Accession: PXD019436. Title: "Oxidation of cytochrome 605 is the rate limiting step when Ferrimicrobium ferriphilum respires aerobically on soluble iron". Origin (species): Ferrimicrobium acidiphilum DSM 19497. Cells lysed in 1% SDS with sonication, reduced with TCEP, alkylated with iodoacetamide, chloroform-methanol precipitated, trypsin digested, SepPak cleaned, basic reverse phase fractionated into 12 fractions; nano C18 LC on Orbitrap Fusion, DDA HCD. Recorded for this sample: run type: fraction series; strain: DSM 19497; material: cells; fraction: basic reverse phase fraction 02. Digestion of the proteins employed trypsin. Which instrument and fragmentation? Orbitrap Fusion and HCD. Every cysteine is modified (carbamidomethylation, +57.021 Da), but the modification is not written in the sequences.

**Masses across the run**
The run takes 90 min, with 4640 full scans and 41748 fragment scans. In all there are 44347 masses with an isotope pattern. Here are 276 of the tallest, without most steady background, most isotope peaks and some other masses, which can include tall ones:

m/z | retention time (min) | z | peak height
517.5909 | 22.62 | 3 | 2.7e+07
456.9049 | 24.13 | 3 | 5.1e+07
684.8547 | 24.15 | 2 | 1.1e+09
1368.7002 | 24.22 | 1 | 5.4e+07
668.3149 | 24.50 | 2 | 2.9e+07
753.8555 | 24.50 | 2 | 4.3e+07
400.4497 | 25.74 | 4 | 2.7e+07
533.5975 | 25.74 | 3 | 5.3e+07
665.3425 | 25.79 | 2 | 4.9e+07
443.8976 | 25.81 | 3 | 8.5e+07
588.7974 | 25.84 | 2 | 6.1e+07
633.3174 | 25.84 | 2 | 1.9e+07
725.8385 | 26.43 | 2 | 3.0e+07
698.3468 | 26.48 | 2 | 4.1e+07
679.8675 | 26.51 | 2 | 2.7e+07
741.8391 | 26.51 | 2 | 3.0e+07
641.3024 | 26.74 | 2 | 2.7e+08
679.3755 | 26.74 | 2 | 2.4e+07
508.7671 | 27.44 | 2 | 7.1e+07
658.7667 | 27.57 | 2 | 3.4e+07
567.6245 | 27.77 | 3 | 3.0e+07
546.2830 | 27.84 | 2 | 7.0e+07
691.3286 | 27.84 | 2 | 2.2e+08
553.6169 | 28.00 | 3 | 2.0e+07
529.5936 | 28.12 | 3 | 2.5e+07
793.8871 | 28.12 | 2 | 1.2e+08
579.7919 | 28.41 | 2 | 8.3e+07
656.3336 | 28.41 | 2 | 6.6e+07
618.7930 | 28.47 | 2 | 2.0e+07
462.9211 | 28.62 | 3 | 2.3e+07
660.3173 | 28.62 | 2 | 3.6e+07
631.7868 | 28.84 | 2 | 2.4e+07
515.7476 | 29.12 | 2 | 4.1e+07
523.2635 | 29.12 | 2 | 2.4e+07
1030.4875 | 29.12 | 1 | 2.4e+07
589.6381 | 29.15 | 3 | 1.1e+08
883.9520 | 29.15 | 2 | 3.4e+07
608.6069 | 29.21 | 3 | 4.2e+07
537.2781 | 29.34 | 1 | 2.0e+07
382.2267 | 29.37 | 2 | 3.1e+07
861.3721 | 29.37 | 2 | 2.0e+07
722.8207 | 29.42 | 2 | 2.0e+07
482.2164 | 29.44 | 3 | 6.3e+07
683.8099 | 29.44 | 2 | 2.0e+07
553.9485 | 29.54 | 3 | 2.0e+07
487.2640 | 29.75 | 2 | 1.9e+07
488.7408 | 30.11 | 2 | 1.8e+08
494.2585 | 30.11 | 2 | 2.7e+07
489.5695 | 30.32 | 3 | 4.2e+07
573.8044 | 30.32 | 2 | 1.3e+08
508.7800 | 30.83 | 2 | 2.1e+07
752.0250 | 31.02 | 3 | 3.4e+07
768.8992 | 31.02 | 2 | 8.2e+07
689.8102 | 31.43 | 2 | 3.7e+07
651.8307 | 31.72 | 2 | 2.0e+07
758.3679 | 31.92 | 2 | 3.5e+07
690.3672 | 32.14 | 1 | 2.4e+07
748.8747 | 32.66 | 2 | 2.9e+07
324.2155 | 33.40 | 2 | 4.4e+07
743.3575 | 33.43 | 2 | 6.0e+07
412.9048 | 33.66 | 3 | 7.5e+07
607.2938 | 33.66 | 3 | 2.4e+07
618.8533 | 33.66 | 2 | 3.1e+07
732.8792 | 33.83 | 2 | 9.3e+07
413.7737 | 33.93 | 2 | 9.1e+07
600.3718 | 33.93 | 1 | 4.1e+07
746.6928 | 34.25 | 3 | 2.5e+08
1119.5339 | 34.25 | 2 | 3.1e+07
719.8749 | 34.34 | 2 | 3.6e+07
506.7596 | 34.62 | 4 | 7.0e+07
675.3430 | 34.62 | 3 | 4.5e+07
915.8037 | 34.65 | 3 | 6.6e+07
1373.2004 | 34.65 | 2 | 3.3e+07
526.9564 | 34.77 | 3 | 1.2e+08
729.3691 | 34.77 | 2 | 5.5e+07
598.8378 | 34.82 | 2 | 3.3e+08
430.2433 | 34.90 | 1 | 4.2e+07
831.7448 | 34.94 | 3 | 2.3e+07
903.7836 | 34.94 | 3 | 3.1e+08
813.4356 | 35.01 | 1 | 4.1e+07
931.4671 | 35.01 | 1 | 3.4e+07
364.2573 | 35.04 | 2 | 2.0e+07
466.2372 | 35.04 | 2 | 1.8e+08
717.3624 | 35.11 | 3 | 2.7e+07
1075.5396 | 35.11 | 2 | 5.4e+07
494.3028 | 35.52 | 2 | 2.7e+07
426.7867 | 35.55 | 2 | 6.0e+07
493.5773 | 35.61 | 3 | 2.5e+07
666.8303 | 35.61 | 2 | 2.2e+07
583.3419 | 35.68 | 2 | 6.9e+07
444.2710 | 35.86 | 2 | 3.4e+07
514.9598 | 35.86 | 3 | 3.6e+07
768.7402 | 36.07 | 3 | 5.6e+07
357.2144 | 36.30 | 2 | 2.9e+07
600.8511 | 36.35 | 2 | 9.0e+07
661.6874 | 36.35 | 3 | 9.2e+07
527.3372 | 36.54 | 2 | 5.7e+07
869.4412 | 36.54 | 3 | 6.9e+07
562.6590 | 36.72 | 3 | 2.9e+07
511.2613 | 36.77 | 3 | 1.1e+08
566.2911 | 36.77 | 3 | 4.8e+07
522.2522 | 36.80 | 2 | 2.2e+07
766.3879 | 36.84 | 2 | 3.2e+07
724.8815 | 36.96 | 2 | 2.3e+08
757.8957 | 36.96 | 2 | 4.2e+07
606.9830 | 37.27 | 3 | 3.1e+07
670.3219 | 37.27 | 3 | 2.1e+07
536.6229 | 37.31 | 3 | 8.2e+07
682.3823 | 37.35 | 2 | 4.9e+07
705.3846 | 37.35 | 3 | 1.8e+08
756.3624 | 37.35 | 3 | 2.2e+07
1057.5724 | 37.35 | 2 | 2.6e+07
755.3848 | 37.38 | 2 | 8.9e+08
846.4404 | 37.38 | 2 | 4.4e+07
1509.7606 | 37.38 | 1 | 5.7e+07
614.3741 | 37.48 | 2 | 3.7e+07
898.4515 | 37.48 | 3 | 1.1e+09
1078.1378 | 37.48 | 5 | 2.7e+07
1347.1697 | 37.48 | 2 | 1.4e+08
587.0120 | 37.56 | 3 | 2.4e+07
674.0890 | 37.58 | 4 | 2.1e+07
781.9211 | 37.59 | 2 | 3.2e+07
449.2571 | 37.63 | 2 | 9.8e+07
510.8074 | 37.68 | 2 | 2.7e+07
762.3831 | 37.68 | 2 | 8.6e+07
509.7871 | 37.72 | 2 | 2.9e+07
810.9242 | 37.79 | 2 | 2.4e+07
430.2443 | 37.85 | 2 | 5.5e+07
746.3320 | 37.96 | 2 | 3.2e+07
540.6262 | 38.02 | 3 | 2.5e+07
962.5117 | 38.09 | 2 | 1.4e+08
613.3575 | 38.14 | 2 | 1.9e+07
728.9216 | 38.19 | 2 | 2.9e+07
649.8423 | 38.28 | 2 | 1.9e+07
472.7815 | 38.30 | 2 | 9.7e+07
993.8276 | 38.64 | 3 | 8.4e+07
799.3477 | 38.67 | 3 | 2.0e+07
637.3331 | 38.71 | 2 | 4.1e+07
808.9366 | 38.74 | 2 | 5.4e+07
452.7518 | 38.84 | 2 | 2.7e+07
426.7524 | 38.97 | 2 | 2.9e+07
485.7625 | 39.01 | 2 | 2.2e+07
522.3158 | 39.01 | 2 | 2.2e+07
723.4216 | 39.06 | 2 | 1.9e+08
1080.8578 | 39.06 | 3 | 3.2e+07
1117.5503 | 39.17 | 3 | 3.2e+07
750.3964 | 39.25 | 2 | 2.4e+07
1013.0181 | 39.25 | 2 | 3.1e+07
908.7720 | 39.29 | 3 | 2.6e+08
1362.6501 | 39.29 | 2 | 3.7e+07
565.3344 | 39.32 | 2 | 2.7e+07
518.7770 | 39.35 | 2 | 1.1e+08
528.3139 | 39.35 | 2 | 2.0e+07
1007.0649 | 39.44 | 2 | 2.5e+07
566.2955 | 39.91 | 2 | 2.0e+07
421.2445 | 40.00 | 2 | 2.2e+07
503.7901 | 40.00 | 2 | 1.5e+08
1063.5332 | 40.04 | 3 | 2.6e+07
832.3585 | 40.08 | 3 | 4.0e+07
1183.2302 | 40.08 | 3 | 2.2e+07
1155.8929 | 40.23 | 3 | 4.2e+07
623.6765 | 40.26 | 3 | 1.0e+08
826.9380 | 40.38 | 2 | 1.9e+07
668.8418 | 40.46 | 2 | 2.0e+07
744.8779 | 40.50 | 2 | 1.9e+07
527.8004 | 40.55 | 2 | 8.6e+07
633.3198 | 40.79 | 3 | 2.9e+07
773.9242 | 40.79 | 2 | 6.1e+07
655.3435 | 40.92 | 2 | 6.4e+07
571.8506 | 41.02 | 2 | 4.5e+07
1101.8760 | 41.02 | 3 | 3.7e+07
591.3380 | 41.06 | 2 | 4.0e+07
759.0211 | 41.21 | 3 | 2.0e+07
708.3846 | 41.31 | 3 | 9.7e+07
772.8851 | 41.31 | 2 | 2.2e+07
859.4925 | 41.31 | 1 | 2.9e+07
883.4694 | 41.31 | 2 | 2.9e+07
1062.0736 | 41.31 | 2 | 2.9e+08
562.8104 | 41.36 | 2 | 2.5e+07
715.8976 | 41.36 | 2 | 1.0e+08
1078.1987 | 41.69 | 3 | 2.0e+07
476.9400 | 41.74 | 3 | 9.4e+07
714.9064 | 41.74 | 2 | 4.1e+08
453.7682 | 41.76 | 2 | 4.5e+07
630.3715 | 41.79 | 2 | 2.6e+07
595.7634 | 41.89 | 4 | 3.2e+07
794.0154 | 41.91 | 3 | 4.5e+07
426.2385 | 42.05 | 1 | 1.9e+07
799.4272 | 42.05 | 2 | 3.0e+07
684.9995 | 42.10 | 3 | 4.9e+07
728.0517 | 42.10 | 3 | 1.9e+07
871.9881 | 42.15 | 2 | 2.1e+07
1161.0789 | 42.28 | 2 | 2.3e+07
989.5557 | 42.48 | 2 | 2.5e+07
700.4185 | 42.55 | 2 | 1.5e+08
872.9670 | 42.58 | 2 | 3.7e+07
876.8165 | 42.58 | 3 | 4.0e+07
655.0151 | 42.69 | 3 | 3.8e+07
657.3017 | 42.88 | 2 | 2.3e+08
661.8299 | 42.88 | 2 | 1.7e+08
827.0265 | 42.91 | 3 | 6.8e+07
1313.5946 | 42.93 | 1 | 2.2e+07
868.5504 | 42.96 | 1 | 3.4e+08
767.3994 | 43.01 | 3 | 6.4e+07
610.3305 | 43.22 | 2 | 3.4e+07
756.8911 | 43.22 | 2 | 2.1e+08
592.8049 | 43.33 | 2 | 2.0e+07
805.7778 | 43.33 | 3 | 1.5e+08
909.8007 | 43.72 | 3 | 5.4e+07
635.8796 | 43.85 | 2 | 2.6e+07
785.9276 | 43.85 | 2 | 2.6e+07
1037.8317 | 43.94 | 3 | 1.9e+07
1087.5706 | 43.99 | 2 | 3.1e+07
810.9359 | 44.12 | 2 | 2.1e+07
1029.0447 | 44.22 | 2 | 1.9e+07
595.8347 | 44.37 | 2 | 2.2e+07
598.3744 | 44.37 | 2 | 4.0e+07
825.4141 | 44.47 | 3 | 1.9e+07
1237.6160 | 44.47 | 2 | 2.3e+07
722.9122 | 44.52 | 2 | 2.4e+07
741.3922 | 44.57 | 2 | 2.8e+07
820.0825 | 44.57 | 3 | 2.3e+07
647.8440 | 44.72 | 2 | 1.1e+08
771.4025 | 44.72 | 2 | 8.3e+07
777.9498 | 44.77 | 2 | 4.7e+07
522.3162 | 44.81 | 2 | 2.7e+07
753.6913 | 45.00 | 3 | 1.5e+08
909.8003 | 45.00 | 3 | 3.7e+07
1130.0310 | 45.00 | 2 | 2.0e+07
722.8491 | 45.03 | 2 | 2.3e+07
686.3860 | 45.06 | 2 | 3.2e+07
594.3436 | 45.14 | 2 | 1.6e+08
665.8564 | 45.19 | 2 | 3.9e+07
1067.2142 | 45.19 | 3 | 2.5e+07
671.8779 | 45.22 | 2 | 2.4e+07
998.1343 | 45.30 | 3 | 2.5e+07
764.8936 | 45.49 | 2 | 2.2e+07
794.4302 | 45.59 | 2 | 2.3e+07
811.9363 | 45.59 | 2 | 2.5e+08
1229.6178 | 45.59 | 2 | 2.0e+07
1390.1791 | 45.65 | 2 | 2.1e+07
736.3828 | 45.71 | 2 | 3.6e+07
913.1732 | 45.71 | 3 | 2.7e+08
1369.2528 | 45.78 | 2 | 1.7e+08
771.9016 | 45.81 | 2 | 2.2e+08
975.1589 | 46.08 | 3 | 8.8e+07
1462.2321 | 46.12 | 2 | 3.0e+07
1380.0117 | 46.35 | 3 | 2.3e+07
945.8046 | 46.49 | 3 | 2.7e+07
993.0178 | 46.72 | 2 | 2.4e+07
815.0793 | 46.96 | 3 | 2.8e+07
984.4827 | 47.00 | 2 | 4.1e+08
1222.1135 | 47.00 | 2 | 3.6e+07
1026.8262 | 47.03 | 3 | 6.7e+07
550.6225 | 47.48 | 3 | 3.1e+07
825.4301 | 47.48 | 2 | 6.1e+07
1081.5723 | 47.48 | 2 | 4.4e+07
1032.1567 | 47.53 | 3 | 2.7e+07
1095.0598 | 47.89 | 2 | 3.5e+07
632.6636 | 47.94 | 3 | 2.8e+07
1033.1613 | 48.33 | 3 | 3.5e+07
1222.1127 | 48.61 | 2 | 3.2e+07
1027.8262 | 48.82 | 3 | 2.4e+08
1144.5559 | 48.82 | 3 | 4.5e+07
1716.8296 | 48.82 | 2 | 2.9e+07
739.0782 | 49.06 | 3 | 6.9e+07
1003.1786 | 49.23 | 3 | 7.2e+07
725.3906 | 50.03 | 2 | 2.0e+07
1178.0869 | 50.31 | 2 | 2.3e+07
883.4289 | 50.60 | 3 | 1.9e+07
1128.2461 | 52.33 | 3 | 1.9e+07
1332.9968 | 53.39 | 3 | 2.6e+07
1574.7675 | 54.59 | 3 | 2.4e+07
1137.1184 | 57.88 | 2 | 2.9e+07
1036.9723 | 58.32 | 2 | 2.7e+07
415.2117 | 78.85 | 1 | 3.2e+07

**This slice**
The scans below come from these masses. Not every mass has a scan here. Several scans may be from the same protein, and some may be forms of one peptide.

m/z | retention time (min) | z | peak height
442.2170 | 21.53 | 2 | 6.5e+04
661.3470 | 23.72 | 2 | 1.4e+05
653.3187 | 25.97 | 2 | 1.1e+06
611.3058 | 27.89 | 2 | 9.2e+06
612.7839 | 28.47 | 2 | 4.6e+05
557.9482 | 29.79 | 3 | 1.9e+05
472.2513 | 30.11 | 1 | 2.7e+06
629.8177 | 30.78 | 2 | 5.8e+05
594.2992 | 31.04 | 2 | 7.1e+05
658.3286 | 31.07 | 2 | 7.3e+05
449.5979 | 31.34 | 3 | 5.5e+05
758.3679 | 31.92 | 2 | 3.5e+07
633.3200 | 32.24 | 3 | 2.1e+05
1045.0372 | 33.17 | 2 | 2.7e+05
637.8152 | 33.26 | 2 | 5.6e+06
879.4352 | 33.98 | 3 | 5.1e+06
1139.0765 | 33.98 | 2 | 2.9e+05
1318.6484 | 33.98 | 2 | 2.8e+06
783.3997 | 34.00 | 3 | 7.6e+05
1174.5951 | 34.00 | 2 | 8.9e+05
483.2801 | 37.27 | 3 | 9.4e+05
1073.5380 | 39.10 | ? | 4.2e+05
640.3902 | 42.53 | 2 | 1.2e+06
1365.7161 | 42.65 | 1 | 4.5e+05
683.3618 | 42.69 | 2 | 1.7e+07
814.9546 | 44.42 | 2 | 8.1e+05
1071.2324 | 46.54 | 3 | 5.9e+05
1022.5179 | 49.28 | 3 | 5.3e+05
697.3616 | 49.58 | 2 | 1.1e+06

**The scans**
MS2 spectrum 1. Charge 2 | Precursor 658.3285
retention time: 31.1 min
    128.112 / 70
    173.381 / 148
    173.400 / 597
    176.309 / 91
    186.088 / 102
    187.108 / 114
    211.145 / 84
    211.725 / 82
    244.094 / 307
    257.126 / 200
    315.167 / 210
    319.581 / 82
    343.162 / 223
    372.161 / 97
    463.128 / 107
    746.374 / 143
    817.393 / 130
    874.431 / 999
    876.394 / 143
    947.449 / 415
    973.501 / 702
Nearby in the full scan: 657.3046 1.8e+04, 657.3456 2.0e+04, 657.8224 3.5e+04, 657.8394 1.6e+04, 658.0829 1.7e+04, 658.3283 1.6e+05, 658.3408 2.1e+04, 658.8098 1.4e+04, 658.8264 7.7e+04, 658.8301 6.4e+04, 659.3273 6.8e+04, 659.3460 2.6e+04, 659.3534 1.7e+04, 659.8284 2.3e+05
Explained peaks: [(746.374, "y6"), (874.431, "y8 +GA"), (973.501, "y9 +V"), (244.094, "b3 +GAD"), (343.162, "b4 +V"), (315.167, "a4")]
Call: GADVVGADDLVER
Chance of being right: 90%
Protein: Large ribosomal subunit protein uL1 (rplA, A0A0D8FYQ8)

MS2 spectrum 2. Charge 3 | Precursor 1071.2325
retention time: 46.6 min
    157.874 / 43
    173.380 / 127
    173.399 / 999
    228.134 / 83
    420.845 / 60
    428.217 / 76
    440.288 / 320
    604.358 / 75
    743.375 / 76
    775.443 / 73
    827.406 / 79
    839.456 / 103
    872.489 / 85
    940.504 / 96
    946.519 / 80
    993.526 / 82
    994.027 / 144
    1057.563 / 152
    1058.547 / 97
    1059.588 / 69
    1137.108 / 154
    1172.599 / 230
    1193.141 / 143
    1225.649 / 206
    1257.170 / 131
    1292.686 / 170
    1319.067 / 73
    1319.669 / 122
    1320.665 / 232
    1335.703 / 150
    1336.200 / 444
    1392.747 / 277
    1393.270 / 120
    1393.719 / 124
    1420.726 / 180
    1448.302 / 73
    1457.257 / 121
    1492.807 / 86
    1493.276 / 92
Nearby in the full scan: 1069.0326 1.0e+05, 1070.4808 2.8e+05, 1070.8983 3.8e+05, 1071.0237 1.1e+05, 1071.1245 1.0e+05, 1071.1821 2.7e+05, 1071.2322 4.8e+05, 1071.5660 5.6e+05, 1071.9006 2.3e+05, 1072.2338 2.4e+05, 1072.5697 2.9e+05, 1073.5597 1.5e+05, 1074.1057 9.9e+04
Explained peaks: [(440.288, "y4"), (872.489, "y8"), (1057.563, "y11 +GGA"), (1172.599, "y12 +D"), (1319.669, "y13 +F"), (1420.726, "y14 +T"), (993.526, "y20^2"), (1335.703, "y26^2"), (228.134, "b3 +AGV"), (428.217, "b5 +AE"), (940.504, "b10"), (1225.649, "b12 +ER"), (839.456, "b17^2"), (946.519, "b19^2 +LT"), (994.027, "y20^2 13C"), (1320.665, "y13 13C"), (1336.200, "y26^2 13C")]
Call: AGVAELSAQLERPNLGALTFDGGAVDFAPPVK isolated at M+1
Chance of being right: 80%
Competing matches: AGVAELSAQLERPN[Deamidated]LGALTFDGGAVDFAPPVK (confidence 5%)
The extra dalton could be deamidation or an isotope peak.
Protein: Aspartate-semialdehyde dehydrogenase (asd, A0A0D8FTG2)

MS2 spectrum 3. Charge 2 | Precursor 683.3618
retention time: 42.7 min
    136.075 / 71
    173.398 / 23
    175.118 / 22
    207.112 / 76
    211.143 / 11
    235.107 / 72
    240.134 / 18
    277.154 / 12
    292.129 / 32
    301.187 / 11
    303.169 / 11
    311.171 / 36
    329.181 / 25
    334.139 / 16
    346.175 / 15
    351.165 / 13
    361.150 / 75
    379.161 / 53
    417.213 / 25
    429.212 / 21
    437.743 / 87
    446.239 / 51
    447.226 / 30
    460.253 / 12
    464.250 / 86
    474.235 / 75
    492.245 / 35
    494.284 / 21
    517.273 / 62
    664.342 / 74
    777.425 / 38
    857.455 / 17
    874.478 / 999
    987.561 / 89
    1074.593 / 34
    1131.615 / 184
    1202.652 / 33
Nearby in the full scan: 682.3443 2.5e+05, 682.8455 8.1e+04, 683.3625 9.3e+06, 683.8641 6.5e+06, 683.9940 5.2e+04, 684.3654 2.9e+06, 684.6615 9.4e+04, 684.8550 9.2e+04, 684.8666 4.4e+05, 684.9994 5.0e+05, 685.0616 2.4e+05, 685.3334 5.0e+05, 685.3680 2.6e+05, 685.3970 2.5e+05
Explained peaks: [(175.118, "y1 +R"), (460.253, "y4 +GID"), (517.273, "y5 +G"), (664.342, "y6 +F"), (777.425, "y7 +L"), (874.478, "y8 +P"), (437.743, "y8^2"), (987.561, "y9 +L"), (494.284, "y9^2"), (1074.593, "y10 +S"), (1131.615, "y11 +G"), (1202.652, "y12 +A"), (235.107, "b2 +YA"), (292.129, "b3 +G"), (379.161, "b4 +S"), (492.245, "b5 +L"), (857.455, "y8-17"), (361.150, "b4-18"), (474.235, "b5-18"), (207.112, "a2"), (351.165, "a4"), (464.250, "a5"), (211.143, "int(LP)"), (329.181, "int(AGSL)"), (136.075, "immonium Y")]
Call: YAGSLPLFGGIDR
Chance of being right: 99%
Protein: 3-hydroxyacyl-[acyl-carrier-protein] dehydratase FabZ (fabZ, A0A0D8FR67)

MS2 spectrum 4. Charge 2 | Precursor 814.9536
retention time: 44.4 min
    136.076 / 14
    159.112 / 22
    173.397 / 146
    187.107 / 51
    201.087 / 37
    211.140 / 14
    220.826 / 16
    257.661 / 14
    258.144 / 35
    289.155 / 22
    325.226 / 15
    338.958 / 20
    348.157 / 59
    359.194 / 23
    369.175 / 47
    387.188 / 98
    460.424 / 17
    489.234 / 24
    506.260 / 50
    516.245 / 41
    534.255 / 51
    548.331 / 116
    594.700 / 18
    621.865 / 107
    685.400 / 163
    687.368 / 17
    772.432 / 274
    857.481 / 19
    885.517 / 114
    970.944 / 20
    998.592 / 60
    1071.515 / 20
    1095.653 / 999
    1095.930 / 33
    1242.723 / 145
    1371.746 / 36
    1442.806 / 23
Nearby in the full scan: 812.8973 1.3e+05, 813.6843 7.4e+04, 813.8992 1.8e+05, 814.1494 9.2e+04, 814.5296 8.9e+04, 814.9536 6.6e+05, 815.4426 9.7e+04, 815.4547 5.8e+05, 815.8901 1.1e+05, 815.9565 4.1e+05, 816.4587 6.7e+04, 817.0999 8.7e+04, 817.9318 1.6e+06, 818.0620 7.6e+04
Explained peaks: [(685.400, "y7"), (772.432, "y8 +S"), (885.517, "y9 +L"), (998.592, "y10 +L"), (1095.653, "y11 +P"), (548.331, "y11^2"), (1242.723, "y12 +F"), (621.865, "y12^2"), (1442.806, "y14 +AE"), (187.107, "b2 +SV"), (258.144, "b3 +A"), (387.188, "b4 +E"), (534.255, "b5 +F"), (857.481, "b8 +PLL"), (369.175, "b4-18"), (516.245, "b5-18"), (159.112, "a2"), (359.194, "a4"), (506.260, "a5"), (201.087, "int(AE)"), (348.157, "int(AEF)")]
Call: SVAEFPLLSPSVGGIR
Chance of being right: 99%
Protein: Anaerobic glycerol-3-phosphate dehydrogenase subunit B (glpB, A0A0D8FSA9)

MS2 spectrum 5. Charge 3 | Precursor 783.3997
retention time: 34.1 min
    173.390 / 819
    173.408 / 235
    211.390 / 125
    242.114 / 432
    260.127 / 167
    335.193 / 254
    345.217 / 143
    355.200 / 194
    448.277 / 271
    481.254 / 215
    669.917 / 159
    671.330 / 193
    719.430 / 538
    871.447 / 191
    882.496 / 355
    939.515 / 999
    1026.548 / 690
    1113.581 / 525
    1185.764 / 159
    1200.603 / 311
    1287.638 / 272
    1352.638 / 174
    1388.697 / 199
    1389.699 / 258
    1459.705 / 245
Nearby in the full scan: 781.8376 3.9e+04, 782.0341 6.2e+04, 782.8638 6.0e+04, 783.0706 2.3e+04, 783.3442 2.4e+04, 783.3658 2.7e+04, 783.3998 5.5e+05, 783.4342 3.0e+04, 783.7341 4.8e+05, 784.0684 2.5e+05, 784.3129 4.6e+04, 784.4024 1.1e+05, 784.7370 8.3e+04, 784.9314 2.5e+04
Explained peaks: [(335.193, "y3 +TSK"), (448.277, "y4 +L"), (719.430, "y7 +GTI"), (882.496, "y8 +Y"), (939.515, "y9 +G"), (1026.548, "y10 +S"), (1113.581, "y11 +S"), (1200.603, "y12 +S"), (1287.638, "y13 +S"), (1388.697, "y14 +T"), (260.127, "b3 +AST"), (242.114, "b3-18"), (355.200, "b4-18"), (671.330, "b8-18"), (871.447, "b10-18"), (1389.699, "y14 13C")]
Call: ASTISTGATVATSSSSGYGTILTSK
Chance of being right: 99%
Protein: Lipoprotein with Yx(FWY)xxD motif (FEAC_16380, A0A0D8FTF1)

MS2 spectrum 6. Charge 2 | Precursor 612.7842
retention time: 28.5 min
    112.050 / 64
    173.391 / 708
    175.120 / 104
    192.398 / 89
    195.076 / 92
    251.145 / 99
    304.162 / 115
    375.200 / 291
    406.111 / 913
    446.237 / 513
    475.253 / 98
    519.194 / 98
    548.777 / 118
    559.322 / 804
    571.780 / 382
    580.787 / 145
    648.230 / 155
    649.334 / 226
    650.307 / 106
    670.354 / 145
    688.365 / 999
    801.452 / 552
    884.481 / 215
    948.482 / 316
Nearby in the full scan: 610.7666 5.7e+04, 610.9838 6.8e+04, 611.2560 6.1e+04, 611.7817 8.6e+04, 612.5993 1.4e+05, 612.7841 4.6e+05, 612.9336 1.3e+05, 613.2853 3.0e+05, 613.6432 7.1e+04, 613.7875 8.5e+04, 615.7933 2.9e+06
Explained peaks: [(175.120, "y1 +R"), (304.162, "y2 +E"), (375.200, "y3 +A"), (446.237, "y4 +A"), (559.322, "y5 +L"), (688.365, "y6 +E"), (801.452, "y7 +L"), (948.482, "y8 +M[Oxidation]"), (670.354, "y6-18"), (884.481, "y8-64"), (406.111, "b3-18"), (519.194, "b4-18"), (580.787, "prec-64^2")]
Call: EM[Oxidation]M[Oxidation]LELAAER
Chance of being right: 99%
Protein: L-cysteine:1D-myo-inositol 2-amino-2-deoxy-alpha-D-glucopyranoside ligase (mshC, A0A0D8FY50)

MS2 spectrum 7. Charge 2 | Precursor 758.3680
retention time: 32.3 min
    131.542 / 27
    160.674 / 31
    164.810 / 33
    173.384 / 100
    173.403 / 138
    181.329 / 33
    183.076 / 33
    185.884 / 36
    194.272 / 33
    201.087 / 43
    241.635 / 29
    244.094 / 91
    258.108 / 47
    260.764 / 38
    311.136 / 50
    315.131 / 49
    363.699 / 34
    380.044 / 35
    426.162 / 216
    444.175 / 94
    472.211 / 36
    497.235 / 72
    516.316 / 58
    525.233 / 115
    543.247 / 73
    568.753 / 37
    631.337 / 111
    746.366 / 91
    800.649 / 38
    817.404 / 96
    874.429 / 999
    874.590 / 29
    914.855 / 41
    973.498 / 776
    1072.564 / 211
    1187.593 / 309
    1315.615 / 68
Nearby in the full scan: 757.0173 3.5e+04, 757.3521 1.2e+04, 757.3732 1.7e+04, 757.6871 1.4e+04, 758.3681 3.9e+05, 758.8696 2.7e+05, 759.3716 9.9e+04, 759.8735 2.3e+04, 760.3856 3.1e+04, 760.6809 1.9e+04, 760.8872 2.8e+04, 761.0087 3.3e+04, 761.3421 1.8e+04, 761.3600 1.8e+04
Against scan 1, the neutral mass is about 200.08 Da heavier. Recurring here: that scan's y6, y8 and y9. Shifted by that mass: scan 1's b3 to 444.175 (b5 here), b4 to 543.247 (b6 here).
Explained peaks: [(516.316, "y4"), (631.337, "y5 +D"), (746.366, "y6 +D"), (817.404, "y7 +A"), (874.429, "y8 +G"), (973.498, "y9 +V"), (1072.564, "y10 +V"), (1187.593, "y11 +D"), (201.087, "b2 +EA"), (258.108, "b3 +G"), (444.175, "b5 +AD"), (543.247, "b6 +V"), (183.076, "b2-18"), (311.136, "b4-18"), (426.162, "b5-18"), (525.233, "b6-18"), (244.094, "int(GAD)"), (315.131, "int(AGAD)")]
Call: EAGADVVGADDLVER
Chance of being right: 99%
Protein: Large ribosomal subunit protein uL1 (rplA, A0A0D8FYQ8)

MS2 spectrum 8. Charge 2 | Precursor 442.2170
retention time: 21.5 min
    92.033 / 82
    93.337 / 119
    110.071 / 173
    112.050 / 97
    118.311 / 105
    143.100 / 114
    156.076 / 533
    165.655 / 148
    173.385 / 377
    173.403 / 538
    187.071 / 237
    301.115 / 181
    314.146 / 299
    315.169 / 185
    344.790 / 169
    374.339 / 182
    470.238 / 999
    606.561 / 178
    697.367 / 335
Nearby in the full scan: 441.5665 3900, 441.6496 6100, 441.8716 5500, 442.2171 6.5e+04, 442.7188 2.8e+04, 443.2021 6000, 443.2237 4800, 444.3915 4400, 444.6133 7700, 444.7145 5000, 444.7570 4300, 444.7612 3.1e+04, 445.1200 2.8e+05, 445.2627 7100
Explained peaks: [(156.076, "y1 +H"), (314.146, "y3 +SA"), (470.238, "y5 +GV"), (697.367, "y8 +GGI"), (187.071, "b2 +AD"), (301.115, "b4 +GG"), (315.169, "int(GVSA)"), (110.071, "immonium H")]
Call: ADGGIGVSAH
Chance of being right: 99%
Protein: Cytochrome aa3 subunit 3 (FEAC_24980, A0A0D8FRA8)

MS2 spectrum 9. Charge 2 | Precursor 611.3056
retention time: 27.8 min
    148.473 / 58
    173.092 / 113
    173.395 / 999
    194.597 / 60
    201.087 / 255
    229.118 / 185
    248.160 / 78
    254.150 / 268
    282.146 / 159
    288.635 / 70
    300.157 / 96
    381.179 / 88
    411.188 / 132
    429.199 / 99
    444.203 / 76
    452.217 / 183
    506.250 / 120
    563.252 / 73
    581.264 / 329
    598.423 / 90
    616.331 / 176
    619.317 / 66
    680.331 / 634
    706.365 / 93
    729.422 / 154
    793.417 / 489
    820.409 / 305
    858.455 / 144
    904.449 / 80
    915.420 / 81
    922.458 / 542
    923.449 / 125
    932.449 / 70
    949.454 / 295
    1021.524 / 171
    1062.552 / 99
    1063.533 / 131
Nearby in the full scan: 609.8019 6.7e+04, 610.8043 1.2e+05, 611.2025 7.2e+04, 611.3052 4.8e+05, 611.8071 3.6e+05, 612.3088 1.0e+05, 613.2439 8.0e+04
Explained peaks: [(381.179, "y3 +M[Oxidation]SK"), (452.217, "y4 +A"), (581.264, "y5 +Q[Deamidated]"), (680.331, "y6 +V"), (793.417, "y7 +L"), (922.458, "y8 +E"), (1021.524, "y9 +V"), (201.087, "b2 +EA"), (300.157, "b3 +V"), (429.199, "b4 +E"), (563.252, "y5-18"), (616.331, "y6-64"), (858.455, "y8-64"), (904.449, "y8-18"), (282.146, "b3-18"), (411.188, "b4-18"), (173.092, "a2"), (229.118, "int(VE)")]
Call: EAVELVQ[Deamidated]AM[Oxidation]SK
Chance of being right: 99%
Protein: Large ribosomal subunit protein uL1 (rplA, A0A0D8FYQ8)

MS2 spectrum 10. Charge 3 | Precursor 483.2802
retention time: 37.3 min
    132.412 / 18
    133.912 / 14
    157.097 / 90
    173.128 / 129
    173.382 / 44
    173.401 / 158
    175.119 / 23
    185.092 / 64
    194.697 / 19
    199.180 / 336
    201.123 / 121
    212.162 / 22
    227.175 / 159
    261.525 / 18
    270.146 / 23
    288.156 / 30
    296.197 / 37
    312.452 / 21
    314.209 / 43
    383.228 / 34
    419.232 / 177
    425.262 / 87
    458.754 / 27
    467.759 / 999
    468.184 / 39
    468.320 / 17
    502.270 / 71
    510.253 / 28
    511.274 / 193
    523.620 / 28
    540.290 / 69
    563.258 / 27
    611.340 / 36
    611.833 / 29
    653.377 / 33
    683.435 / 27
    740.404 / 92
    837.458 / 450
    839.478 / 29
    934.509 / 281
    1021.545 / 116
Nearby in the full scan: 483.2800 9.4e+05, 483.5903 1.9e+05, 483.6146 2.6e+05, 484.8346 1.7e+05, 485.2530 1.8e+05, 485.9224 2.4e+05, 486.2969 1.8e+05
Explained peaks: [(175.119, "y1 +R"), (425.262, "y3 +HI"), (540.290, "y4 +D"), (653.377, "y5 +I"), (740.404, "y6 +S"), (837.458, "y7 +P"), (419.232, "y7^2"), (934.509, "y8 +P"), (467.759, "y8^2"), (1021.545, "y9 +S"), (511.274, "y9^2"), (611.340, "y11^2 +SL"), (227.175, "b2 +LL"), (314.209, "b3 +S"), (458.754, "y8-18^2"), (502.270, "y9-18^2"), (296.197, "b3-18"), (199.180, "a2"), (157.097, "int(SP-28)"), (173.128, "int(LS-28)"), (185.092, "int(SP)"), (201.123, "int(LS)"), (270.146, "int(SLS-18)"), (288.156, "int(SLS)"), (510.253, "int(PPSID)")]
Call: LLSLSPPSIDHIR
Chance of being right: 99%
Protein: Putative acetolactate synthase large subunit IlvX (ilvX1, A0A0D8FU94)

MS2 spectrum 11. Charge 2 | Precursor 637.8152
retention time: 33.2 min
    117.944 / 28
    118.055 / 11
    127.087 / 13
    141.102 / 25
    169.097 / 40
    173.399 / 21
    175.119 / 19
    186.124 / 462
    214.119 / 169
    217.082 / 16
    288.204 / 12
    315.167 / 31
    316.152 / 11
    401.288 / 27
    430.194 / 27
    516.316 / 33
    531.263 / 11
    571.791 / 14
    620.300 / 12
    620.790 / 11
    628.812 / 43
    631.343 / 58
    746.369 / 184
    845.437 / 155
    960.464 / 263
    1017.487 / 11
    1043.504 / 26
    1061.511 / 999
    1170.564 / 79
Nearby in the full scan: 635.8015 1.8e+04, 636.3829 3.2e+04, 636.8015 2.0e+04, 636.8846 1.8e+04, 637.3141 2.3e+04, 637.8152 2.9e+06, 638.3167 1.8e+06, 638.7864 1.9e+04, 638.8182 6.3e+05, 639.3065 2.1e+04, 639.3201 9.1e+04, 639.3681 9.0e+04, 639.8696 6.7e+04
Explained peaks: [(175.119, "y1 +R"), (288.204, "y2 +L"), (401.288, "y3 +I"), (516.316, "y4 +D"), (631.343, "y5 +D"), (746.369, "y6 +D"), (845.437, "y7 +V"), (960.464, "y8 +D"), (1061.511, "y9 +T"), (531.263, "y9^2"), (214.119, "b2 +NV"), (315.167, "b3 +T"), (430.194, "b4 +D"), (1043.504, "y9-18"), (571.791, "y10-18^2"), (186.124, "a2"), (628.812, "prec-18^2"), (217.082, "int(TD)"), (316.152, "int(VTD)")]
Call: NVTDVDDDILR
Chance of being right: 99%
Protein: L-cysteine:1D-myo-inositol 2-amino-2-deoxy-alpha-D-glucopyranoside ligase (mshC, A0A0D8FY50)

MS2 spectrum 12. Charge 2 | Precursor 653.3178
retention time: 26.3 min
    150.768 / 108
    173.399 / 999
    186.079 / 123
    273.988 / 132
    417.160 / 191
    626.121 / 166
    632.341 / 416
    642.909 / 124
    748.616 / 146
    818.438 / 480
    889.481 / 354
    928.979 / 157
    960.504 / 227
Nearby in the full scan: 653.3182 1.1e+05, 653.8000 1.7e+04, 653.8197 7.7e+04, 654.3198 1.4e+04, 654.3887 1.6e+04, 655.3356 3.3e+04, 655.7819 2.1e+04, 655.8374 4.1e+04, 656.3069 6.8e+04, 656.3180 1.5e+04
Explained peaks: [(632.341, "y6"), (818.438, "y8 +SV"), (889.481, "y9 +A"), (960.504, "y10 +A"), (417.160, "b4")]
Call: TDEAASVGIDATR
Chance of being right: 90%
Protein: High-affinity branched-chain amino acid transport system permease protein LivH (livH5, A0A0D8FQ05)

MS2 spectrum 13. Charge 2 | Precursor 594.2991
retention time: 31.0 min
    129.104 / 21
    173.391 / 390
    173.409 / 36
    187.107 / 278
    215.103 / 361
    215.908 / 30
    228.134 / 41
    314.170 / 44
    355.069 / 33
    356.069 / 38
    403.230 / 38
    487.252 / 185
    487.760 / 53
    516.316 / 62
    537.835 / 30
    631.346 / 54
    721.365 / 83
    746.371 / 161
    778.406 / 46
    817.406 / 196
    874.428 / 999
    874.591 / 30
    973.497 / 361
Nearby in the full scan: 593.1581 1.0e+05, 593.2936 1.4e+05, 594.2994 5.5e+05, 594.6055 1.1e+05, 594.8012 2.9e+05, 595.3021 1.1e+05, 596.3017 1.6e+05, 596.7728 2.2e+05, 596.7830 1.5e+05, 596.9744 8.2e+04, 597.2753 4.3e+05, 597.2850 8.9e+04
Compared with scan 1, the neutral mass is about 128.06 Da lighter. The peaks in common include scan 1's y6, y8 and y9. Shifted by that mass: scan 1's b4 to 215.103 (b2 here).
Explained peaks: [(403.230, "y3 +VER"), (516.316, "y4 +L"), (631.346, "y5 +D"), (746.371, "y6 +D"), (817.406, "y7 +A"), (874.428, "y8 +G"), (973.497, "y9 +V"), (487.252, "y9^2"), (215.103, "b2 +DV"), (314.170, "b3 +V"), (187.107, "a2"), (228.134, "int(VGA)")]
Call: DVVGADDLVER
Chance of being right: 99%
Protein: Large ribosomal subunit protein uL1 (rplA, A0A0D8FYQ8)

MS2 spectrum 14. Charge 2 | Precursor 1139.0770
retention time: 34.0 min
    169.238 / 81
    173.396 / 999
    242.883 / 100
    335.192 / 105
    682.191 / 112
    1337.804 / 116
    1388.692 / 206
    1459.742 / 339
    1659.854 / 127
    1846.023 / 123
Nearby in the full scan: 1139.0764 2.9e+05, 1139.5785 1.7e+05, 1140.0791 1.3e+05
Explained peaks: [(335.192, "y3 +TSK"), (1388.692, "y14"), (1459.742, "y15 +A"), (1659.854, "y17 +TV")]
Call: STISTGATVATSSSSGYGTILTSK
Chance of being right: 60%
Protein: Lipoprotein with Yx(FWY)xxD motif (FEAC_16380, A0A0D8FTF1), if the peptide is right

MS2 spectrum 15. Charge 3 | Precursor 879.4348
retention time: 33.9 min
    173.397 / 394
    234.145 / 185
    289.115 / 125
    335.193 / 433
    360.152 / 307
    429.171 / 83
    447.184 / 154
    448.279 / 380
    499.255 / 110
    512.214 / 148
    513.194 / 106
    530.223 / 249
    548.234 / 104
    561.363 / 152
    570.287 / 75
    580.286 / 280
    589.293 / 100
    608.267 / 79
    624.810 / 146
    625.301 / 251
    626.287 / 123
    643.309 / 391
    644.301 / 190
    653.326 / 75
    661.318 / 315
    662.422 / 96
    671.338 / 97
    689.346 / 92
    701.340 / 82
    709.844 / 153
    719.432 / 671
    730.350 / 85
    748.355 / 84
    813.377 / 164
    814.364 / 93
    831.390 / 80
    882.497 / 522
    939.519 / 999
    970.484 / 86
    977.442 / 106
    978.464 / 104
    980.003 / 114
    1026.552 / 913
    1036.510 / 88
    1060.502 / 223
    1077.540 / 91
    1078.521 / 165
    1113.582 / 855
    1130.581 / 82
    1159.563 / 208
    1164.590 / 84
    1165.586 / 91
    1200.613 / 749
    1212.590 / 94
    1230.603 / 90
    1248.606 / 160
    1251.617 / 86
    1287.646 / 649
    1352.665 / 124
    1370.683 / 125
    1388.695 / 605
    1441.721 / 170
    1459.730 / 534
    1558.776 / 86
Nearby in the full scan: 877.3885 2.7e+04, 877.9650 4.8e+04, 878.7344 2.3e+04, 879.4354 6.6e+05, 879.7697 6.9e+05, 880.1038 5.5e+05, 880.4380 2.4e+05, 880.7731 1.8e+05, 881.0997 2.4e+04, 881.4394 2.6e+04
Relative to scan 5, this peptide measures about 288.11 Da heavier. The two peak together, so the shorter may have broken off the longer in the ion source. Shared peaks include that scan's y7, y8, y9, y10, y11, y12, y13 and y14. Shifted by that mass: that scan's b3 to 548.234 (b6 here).
Explained peaks: [(234.145, "y2 +SK"), (335.193, "y3 +T"), (448.279, "y4 +L"), (561.363, "y5 +I"), (719.432, "y7 +GT"), (882.497, "y8 +Y"), (939.519, "y9 +G"), (1026.552, "y10 +S"), (1113.582, "y11 +S"), (1200.613, "y12 +S"), (1287.646, "y13 +S"), (1388.695, "y14 +T"), (1459.730, "y15 +A"), (289.115, "b3 +SSN"), (360.152, "b4 +A"), (447.184, "b5 +S"), (548.234, "b6 +T"), (661.318, "b7 +I"), (748.355, "b8 +S"), (1248.606, "b14"), (1370.683, "y14-18"), (1441.721, "y15-18"), (1165.586, "y25-18^2"), (429.171, "b5-18"), (530.223, "b6-18"), (643.309, "b7-18"), (831.390, "b9-18"), (1060.502, "b12-18"), (1159.563, "b13-18"), (1230.603, "b14-18")]
Call: SSNASTISTGATVATSSSSGYGTILTSK
Chance of being right: 99%
Protein: Lipoprotein with Yx(FWY)xxD motif (FEAC_16380, A0A0D8FTF1)

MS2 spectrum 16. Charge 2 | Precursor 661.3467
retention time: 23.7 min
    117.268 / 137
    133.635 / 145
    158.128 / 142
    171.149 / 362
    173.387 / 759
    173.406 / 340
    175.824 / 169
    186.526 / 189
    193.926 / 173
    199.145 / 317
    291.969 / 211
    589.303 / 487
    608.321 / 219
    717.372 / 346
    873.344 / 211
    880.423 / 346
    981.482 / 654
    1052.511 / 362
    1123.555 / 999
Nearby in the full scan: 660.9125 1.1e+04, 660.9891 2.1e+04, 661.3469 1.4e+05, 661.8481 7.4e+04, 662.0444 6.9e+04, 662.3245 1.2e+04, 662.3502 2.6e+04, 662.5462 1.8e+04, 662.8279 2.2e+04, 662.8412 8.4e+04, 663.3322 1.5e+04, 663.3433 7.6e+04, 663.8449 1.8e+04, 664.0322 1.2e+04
Explained peaks: [(589.303, "y7"), (717.372, "y8 +Q"), (880.423, "y9 +Y"), (981.482, "y10 +T"), (1052.511, "y11 +A"), (1123.555, "y12 +A"), (199.145, "b2 +VV"), (171.149, "a2")]
Call: VVAATYQAASGAGR
Chance of being right: 90%
Protein: Aspartate-semialdehyde dehydrogenase (asd, A0A0D8FTG2)

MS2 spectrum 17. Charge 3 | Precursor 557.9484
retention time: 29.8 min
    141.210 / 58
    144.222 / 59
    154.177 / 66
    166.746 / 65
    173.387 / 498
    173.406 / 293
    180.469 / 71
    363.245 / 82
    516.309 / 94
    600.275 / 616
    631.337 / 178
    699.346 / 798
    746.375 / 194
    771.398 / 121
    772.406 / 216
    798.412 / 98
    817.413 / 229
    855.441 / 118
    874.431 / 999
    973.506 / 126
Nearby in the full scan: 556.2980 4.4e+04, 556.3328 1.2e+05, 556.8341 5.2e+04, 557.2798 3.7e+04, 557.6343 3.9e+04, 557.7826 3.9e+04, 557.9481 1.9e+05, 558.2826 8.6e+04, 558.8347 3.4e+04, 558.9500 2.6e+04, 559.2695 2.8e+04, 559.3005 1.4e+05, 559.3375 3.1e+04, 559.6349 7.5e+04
Against scan 7, the neutral mass is about 156.10 Da heavier. The peaks in common include scan 7's y4, y5, y6, y7, y8 and y9. Shifted by that mass: scan 7's b5 to 600.275 (b6 here), b6 to 699.346 (b7 here).
Explained peaks: [(516.309, "y4"), (631.337, "y5 +D"), (746.375, "y6 +D"), (817.413, "y7 +A"), (874.431, "y8 +G"), (973.506, "y9 +V"), (600.275, "b6"), (699.346, "b7 +V"), (798.412, "b8 +V"), (855.441, "b9 +G")]
Call: REAGADVVGADDLVER
Chance of being right: 90%
Protein: Large ribosomal subunit protein uL1 (rplA, A0A0D8FYQ8)

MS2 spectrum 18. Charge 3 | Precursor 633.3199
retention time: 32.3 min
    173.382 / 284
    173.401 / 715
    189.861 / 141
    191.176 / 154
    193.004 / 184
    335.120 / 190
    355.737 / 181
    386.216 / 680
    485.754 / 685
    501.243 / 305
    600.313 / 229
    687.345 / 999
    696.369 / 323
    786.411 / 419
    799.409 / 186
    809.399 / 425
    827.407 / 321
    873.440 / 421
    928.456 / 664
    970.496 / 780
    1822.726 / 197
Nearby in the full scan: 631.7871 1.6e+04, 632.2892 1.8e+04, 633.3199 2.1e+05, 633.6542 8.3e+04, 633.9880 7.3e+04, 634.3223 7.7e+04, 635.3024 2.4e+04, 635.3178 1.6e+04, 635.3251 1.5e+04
Explained peaks: [(386.216, "y3 +PNR"), (501.243, "y4 +D"), (600.313, "y5 +V"), (687.345, "y6 +S"), (786.411, "y7 +V"), (873.440, "y8 +S"), (970.496, "y9 +P"), (485.754, "y9^2"), (696.369, "b7"), (827.407, "b8 +M"), (928.456, "b9 +T"), (809.399, "b8-18")]
Call: SVHLSATMTPSVSVDPNR
Chance of being right: 99%
Protein: Large ribosomal subunit protein uL1 (rplA, A0A0D8FYQ8)

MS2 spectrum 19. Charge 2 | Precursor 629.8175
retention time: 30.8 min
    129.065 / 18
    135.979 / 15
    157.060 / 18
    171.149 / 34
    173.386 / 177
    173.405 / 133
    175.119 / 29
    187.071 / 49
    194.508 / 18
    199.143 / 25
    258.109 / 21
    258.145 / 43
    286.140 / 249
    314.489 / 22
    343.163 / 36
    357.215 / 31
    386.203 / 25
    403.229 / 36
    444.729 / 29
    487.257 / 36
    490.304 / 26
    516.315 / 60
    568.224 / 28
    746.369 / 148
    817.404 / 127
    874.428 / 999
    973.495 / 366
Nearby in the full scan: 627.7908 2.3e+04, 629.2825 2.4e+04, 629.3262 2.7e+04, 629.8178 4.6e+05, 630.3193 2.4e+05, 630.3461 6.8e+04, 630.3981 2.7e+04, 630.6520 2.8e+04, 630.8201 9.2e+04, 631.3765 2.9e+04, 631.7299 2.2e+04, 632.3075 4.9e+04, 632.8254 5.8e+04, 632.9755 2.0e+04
Relative to scan 1, the neutral mass is about 57.02 Da lighter. Recurring here: scan 1's y6, y8 and y9. Moved by the same mass: scan 1's b3 to 187.071 (b2 here), b4 to 286.140 (b3 here).
Explained peaks: [(175.119, "y1 +R"), (403.229, "y3 +VE"), (516.315, "y4 +L"), (746.369, "y6 +DD"), (817.404, "y7 +A"), (874.428, "y8 +G"), (973.495, "y9 +V"), (487.257, "y9^2"), (187.071, "b2 +AD"), (286.140, "b3 +V"), (386.203, "y3-17"), (258.145, "a3"), (129.065, "int(GA)"), (171.149, "int(VV-28)"), (199.143, "int(VV)"), (343.163, "int(VGAD)")]
Call: ADVVGADDLVER
Chance of being right: 99%
Protein: Large ribosomal subunit protein uL1 (rplA, A0A0D8FYQ8)

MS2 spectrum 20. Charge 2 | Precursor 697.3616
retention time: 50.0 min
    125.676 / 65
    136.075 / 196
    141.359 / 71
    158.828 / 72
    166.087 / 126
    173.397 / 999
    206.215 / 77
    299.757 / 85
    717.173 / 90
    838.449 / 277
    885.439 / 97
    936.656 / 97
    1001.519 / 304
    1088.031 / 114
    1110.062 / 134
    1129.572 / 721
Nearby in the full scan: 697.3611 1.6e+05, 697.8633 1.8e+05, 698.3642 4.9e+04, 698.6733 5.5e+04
Explained peaks: [(166.087, "y1 +F"), (838.449, "b9"), (1001.519, "b10 +Y"), (1129.572, "b12 +AG"), (136.075, "immonium Y")]
Call: LPFPPAASGYAGVF
Chance of being right: 80%
Protein: Cytochrome aa3 subunit 3 (FEAC_24980, A0A0D8FRA8), if the peptide is right

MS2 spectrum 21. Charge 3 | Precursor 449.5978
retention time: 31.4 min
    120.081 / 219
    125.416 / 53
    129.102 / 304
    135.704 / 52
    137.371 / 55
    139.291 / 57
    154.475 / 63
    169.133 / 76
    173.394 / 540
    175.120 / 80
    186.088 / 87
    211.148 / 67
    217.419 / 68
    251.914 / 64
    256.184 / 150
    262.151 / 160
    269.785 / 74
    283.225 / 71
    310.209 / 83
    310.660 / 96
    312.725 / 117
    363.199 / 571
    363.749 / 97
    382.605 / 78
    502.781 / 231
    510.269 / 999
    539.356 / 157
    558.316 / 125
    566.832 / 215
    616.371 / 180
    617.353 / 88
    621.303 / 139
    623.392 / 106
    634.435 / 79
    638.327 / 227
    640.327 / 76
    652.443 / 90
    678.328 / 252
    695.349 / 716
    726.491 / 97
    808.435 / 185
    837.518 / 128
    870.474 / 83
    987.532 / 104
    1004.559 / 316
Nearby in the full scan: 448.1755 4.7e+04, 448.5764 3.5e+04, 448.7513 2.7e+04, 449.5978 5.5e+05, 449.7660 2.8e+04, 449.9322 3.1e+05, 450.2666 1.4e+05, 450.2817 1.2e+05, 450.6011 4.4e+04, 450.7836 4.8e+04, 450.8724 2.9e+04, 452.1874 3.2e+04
Explained peaks: [(175.120, "y1 +R"), (262.151, "y2 +S"), (363.199, "y3 +T"), (510.269, "y4 +F"), (638.327, "y5 +Q"), (695.349, "y6 +G"), (808.435, "y7 +L"), (1004.559, "y9 +PV"), (502.781, "y9^2"), (566.832, "y10^2 +K"), (617.353, "y11^2 +T"), (539.356, "b5"), (652.443, "b6 +L"), (837.518, "b8 +GQ"), (621.303, "y5-17"), (310.660, "y5-18^2"), (678.328, "y6-17"), (987.532, "y9-17"), (558.316, "y10-17^2"), (634.435, "b6-18"), (186.088, "int(GQ)"), (120.081, "immonium F")]
Call: LTKPVLGQFTSR
Chance of being right: 99%
Protein: Large ribosomal subunit protein uL3 (rplC, A0A0D8FYR0)

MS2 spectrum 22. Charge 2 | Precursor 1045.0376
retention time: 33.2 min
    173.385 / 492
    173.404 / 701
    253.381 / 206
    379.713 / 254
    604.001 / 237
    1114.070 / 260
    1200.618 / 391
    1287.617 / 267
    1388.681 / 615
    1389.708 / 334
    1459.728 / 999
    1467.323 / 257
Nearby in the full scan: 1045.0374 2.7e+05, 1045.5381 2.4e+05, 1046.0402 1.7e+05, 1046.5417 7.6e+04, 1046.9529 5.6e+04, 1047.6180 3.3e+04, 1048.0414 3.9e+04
Compared with scan 5, this peptide measures about 259.12 Da lighter. Shared peaks include scan 5's y12, y13 and y14.
Explained peaks: [(1200.618, "y12"), (1287.617, "y13 +S"), (1388.681, "y14 +T"), (1459.728, "y15 +A")]
Call: ISTGATVATSSSSGYGTILTSK
Chance of being right: 60%
Protein: Lipoprotein with Yx(FWY)xxD motif (FEAC_16380, A0A0D8FTF1), if the peptide is right

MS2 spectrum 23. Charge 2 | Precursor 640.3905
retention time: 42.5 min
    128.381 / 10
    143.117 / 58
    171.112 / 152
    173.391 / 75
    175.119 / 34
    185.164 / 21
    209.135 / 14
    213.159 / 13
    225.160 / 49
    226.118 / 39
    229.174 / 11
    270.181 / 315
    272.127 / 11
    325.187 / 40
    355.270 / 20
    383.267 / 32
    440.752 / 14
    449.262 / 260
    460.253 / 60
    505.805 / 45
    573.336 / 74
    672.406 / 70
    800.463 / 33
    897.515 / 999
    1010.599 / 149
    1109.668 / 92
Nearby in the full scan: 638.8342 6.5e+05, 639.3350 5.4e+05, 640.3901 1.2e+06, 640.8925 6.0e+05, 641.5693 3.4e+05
Explained peaks: [(175.119, "y1 +R"), (460.253, "y4 +GLD"), (573.336, "y5 +L"), (672.406, "y6 +V"), (800.463, "y7 +Q"), (897.515, "y8 +P"), (449.262, "y8^2"), (1010.599, "y9 +L"), (505.805, "y9^2"), (1109.668, "y10 +V"), (171.112, "b2 +AV"), (270.181, "b3 +V"), (383.267, "b4 +L"), (440.752, "y8-17^2"), (143.117, "a2"), (355.270, "a4"), (185.164, "int(VL-28)"), (213.159, "int(VL)"), (226.118, "int(PQ)"), (325.187, "int(PQV)")]
Call: AVVLPQVLGLDR
Chance of being right: 99%
Protein: Anaerobic glycerol-3-phosphate dehydrogenase subunit B (glpB, A0A0D8FSA9)

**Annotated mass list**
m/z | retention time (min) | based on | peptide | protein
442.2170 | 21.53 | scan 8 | ADGGIGVSAH | Cytochrome aa3 subunit 3 (A0A0D8FRA8)
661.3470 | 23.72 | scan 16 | VVAATYQAASGAGR | asd
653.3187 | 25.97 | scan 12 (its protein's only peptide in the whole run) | TDEAASVGIDATR | livH5 (rests on one peptide)
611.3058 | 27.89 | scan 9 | EAVELVQ[Deamidated]AM[Oxidation]SK | rplA
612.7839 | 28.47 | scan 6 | EM[Oxidation]M[Oxidation]LELAAER | mshC
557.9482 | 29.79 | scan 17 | REAGADVVGADDLVER | rplA
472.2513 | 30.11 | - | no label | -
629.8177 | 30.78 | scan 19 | ADVVGADDLVER | rplA
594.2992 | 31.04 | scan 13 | DVVGADDLVER | rplA
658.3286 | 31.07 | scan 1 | GADVVGADDLVER | rplA
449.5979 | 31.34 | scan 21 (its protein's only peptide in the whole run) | LTKPVLGQFTSR | rplC (rests on one peptide)
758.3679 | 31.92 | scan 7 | EAGADVVGADDLVER | rplA
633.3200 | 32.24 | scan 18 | SVHLSATMTPSVSVDPNR | rplA
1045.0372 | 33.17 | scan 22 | ISTGATVATSSSSGYGTILTSK (uncertain) | Lipoprotein with Yx(FWY)xxD motif (A0A0D8FTF1), if the peptide is right
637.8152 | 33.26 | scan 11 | NVTDVDDDILR | mshC
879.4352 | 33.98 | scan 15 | SSNASTISTGATVATSSSSGYGTILTSK | Lipoprotein with Yx(FWY)xxD motif (A0A0D8FTF1)
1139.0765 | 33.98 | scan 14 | STISTGATVATSSSSGYGTILTSK (uncertain) | Lipoprotein with Yx(FWY)xxD motif (A0A0D8FTF1), if the peptide is right
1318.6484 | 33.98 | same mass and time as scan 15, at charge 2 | SSNASTISTGATVATSSSSGYGTILTSK | Lipoprotein with Yx(FWY)xxD motif (A0A0D8FTF1)
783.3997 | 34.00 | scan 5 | ASTISTGATVATSSSSGYGTILTSK | Lipoprotein with Yx(FWY)xxD motif (A0A0D8FTF1)
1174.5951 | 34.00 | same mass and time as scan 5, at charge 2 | ASTISTGATVATSSSSGYGTILTSK | Lipoprotein with Yx(FWY)xxD motif (A0A0D8FTF1)
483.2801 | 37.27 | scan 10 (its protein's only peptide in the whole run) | LLSLSPPSIDHIR | ilvX1 (rests on one peptide)
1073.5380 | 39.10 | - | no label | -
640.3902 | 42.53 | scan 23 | AVVLPQVLGLDR | glpB
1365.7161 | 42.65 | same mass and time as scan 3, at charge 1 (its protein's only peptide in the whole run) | YAGSLPLFGGIDR | fabZ (rests on one peptide)
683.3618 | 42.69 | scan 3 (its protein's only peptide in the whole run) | YAGSLPLFGGIDR | fabZ (rests on one peptide)
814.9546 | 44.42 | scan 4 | SVAEFPLLSPSVGGIR | glpB
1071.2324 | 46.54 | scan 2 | AGVAELSAQLERPNLGALTFDGGAVDFAPPVK isolated at M+1 (uncertain) | asd
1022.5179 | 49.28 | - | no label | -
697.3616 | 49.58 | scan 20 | LPFPPAASGYAGVF (uncertain) | Cytochrome aa3 subunit 3 (A0A0D8FRA8), if the peptide is right

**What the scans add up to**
- Scans 1, 7, 9, 13, 17, 18 and 19: 7 peptides of Large ribosomal subunit protein uL1 (rplA, A0A0D8FYQ8). These scans cover residues 23-33, 86-101 and 209-226 of its 240 residues.
- Scans 2 and 16: 2 peptides of Aspartate-semialdehyde dehydrogenase (asd, A0A0D8FTG2). These scans cover residues 152-197 of its 337 residues.
- Scans 4 and 23: 2 peptides of Anaerobic glycerol-3-phosphate dehydrogenase subunit B (glpB, A0A0D8FSA9). These scans cover residues 198-209 and 224-239 of its 374 residues.
- Scans 5 and 15: 2 peptides of Lipoprotein with Yx(FWY)xxD motif (FEAC_16380, A0A0D8FTF1). These scans cover residues 36-63 of its 194 residues. Scans 14 and 22 may belong here too.
- Scans 6 and 11: 2 peptides of L-cysteine:1D-myo-inositol 2-amino-2-deoxy-alpha-D-glucopyranoside ligase (mshC, A0A0D8FY50). These scans cover residues 63-73 and 157-166 of its 373 residues.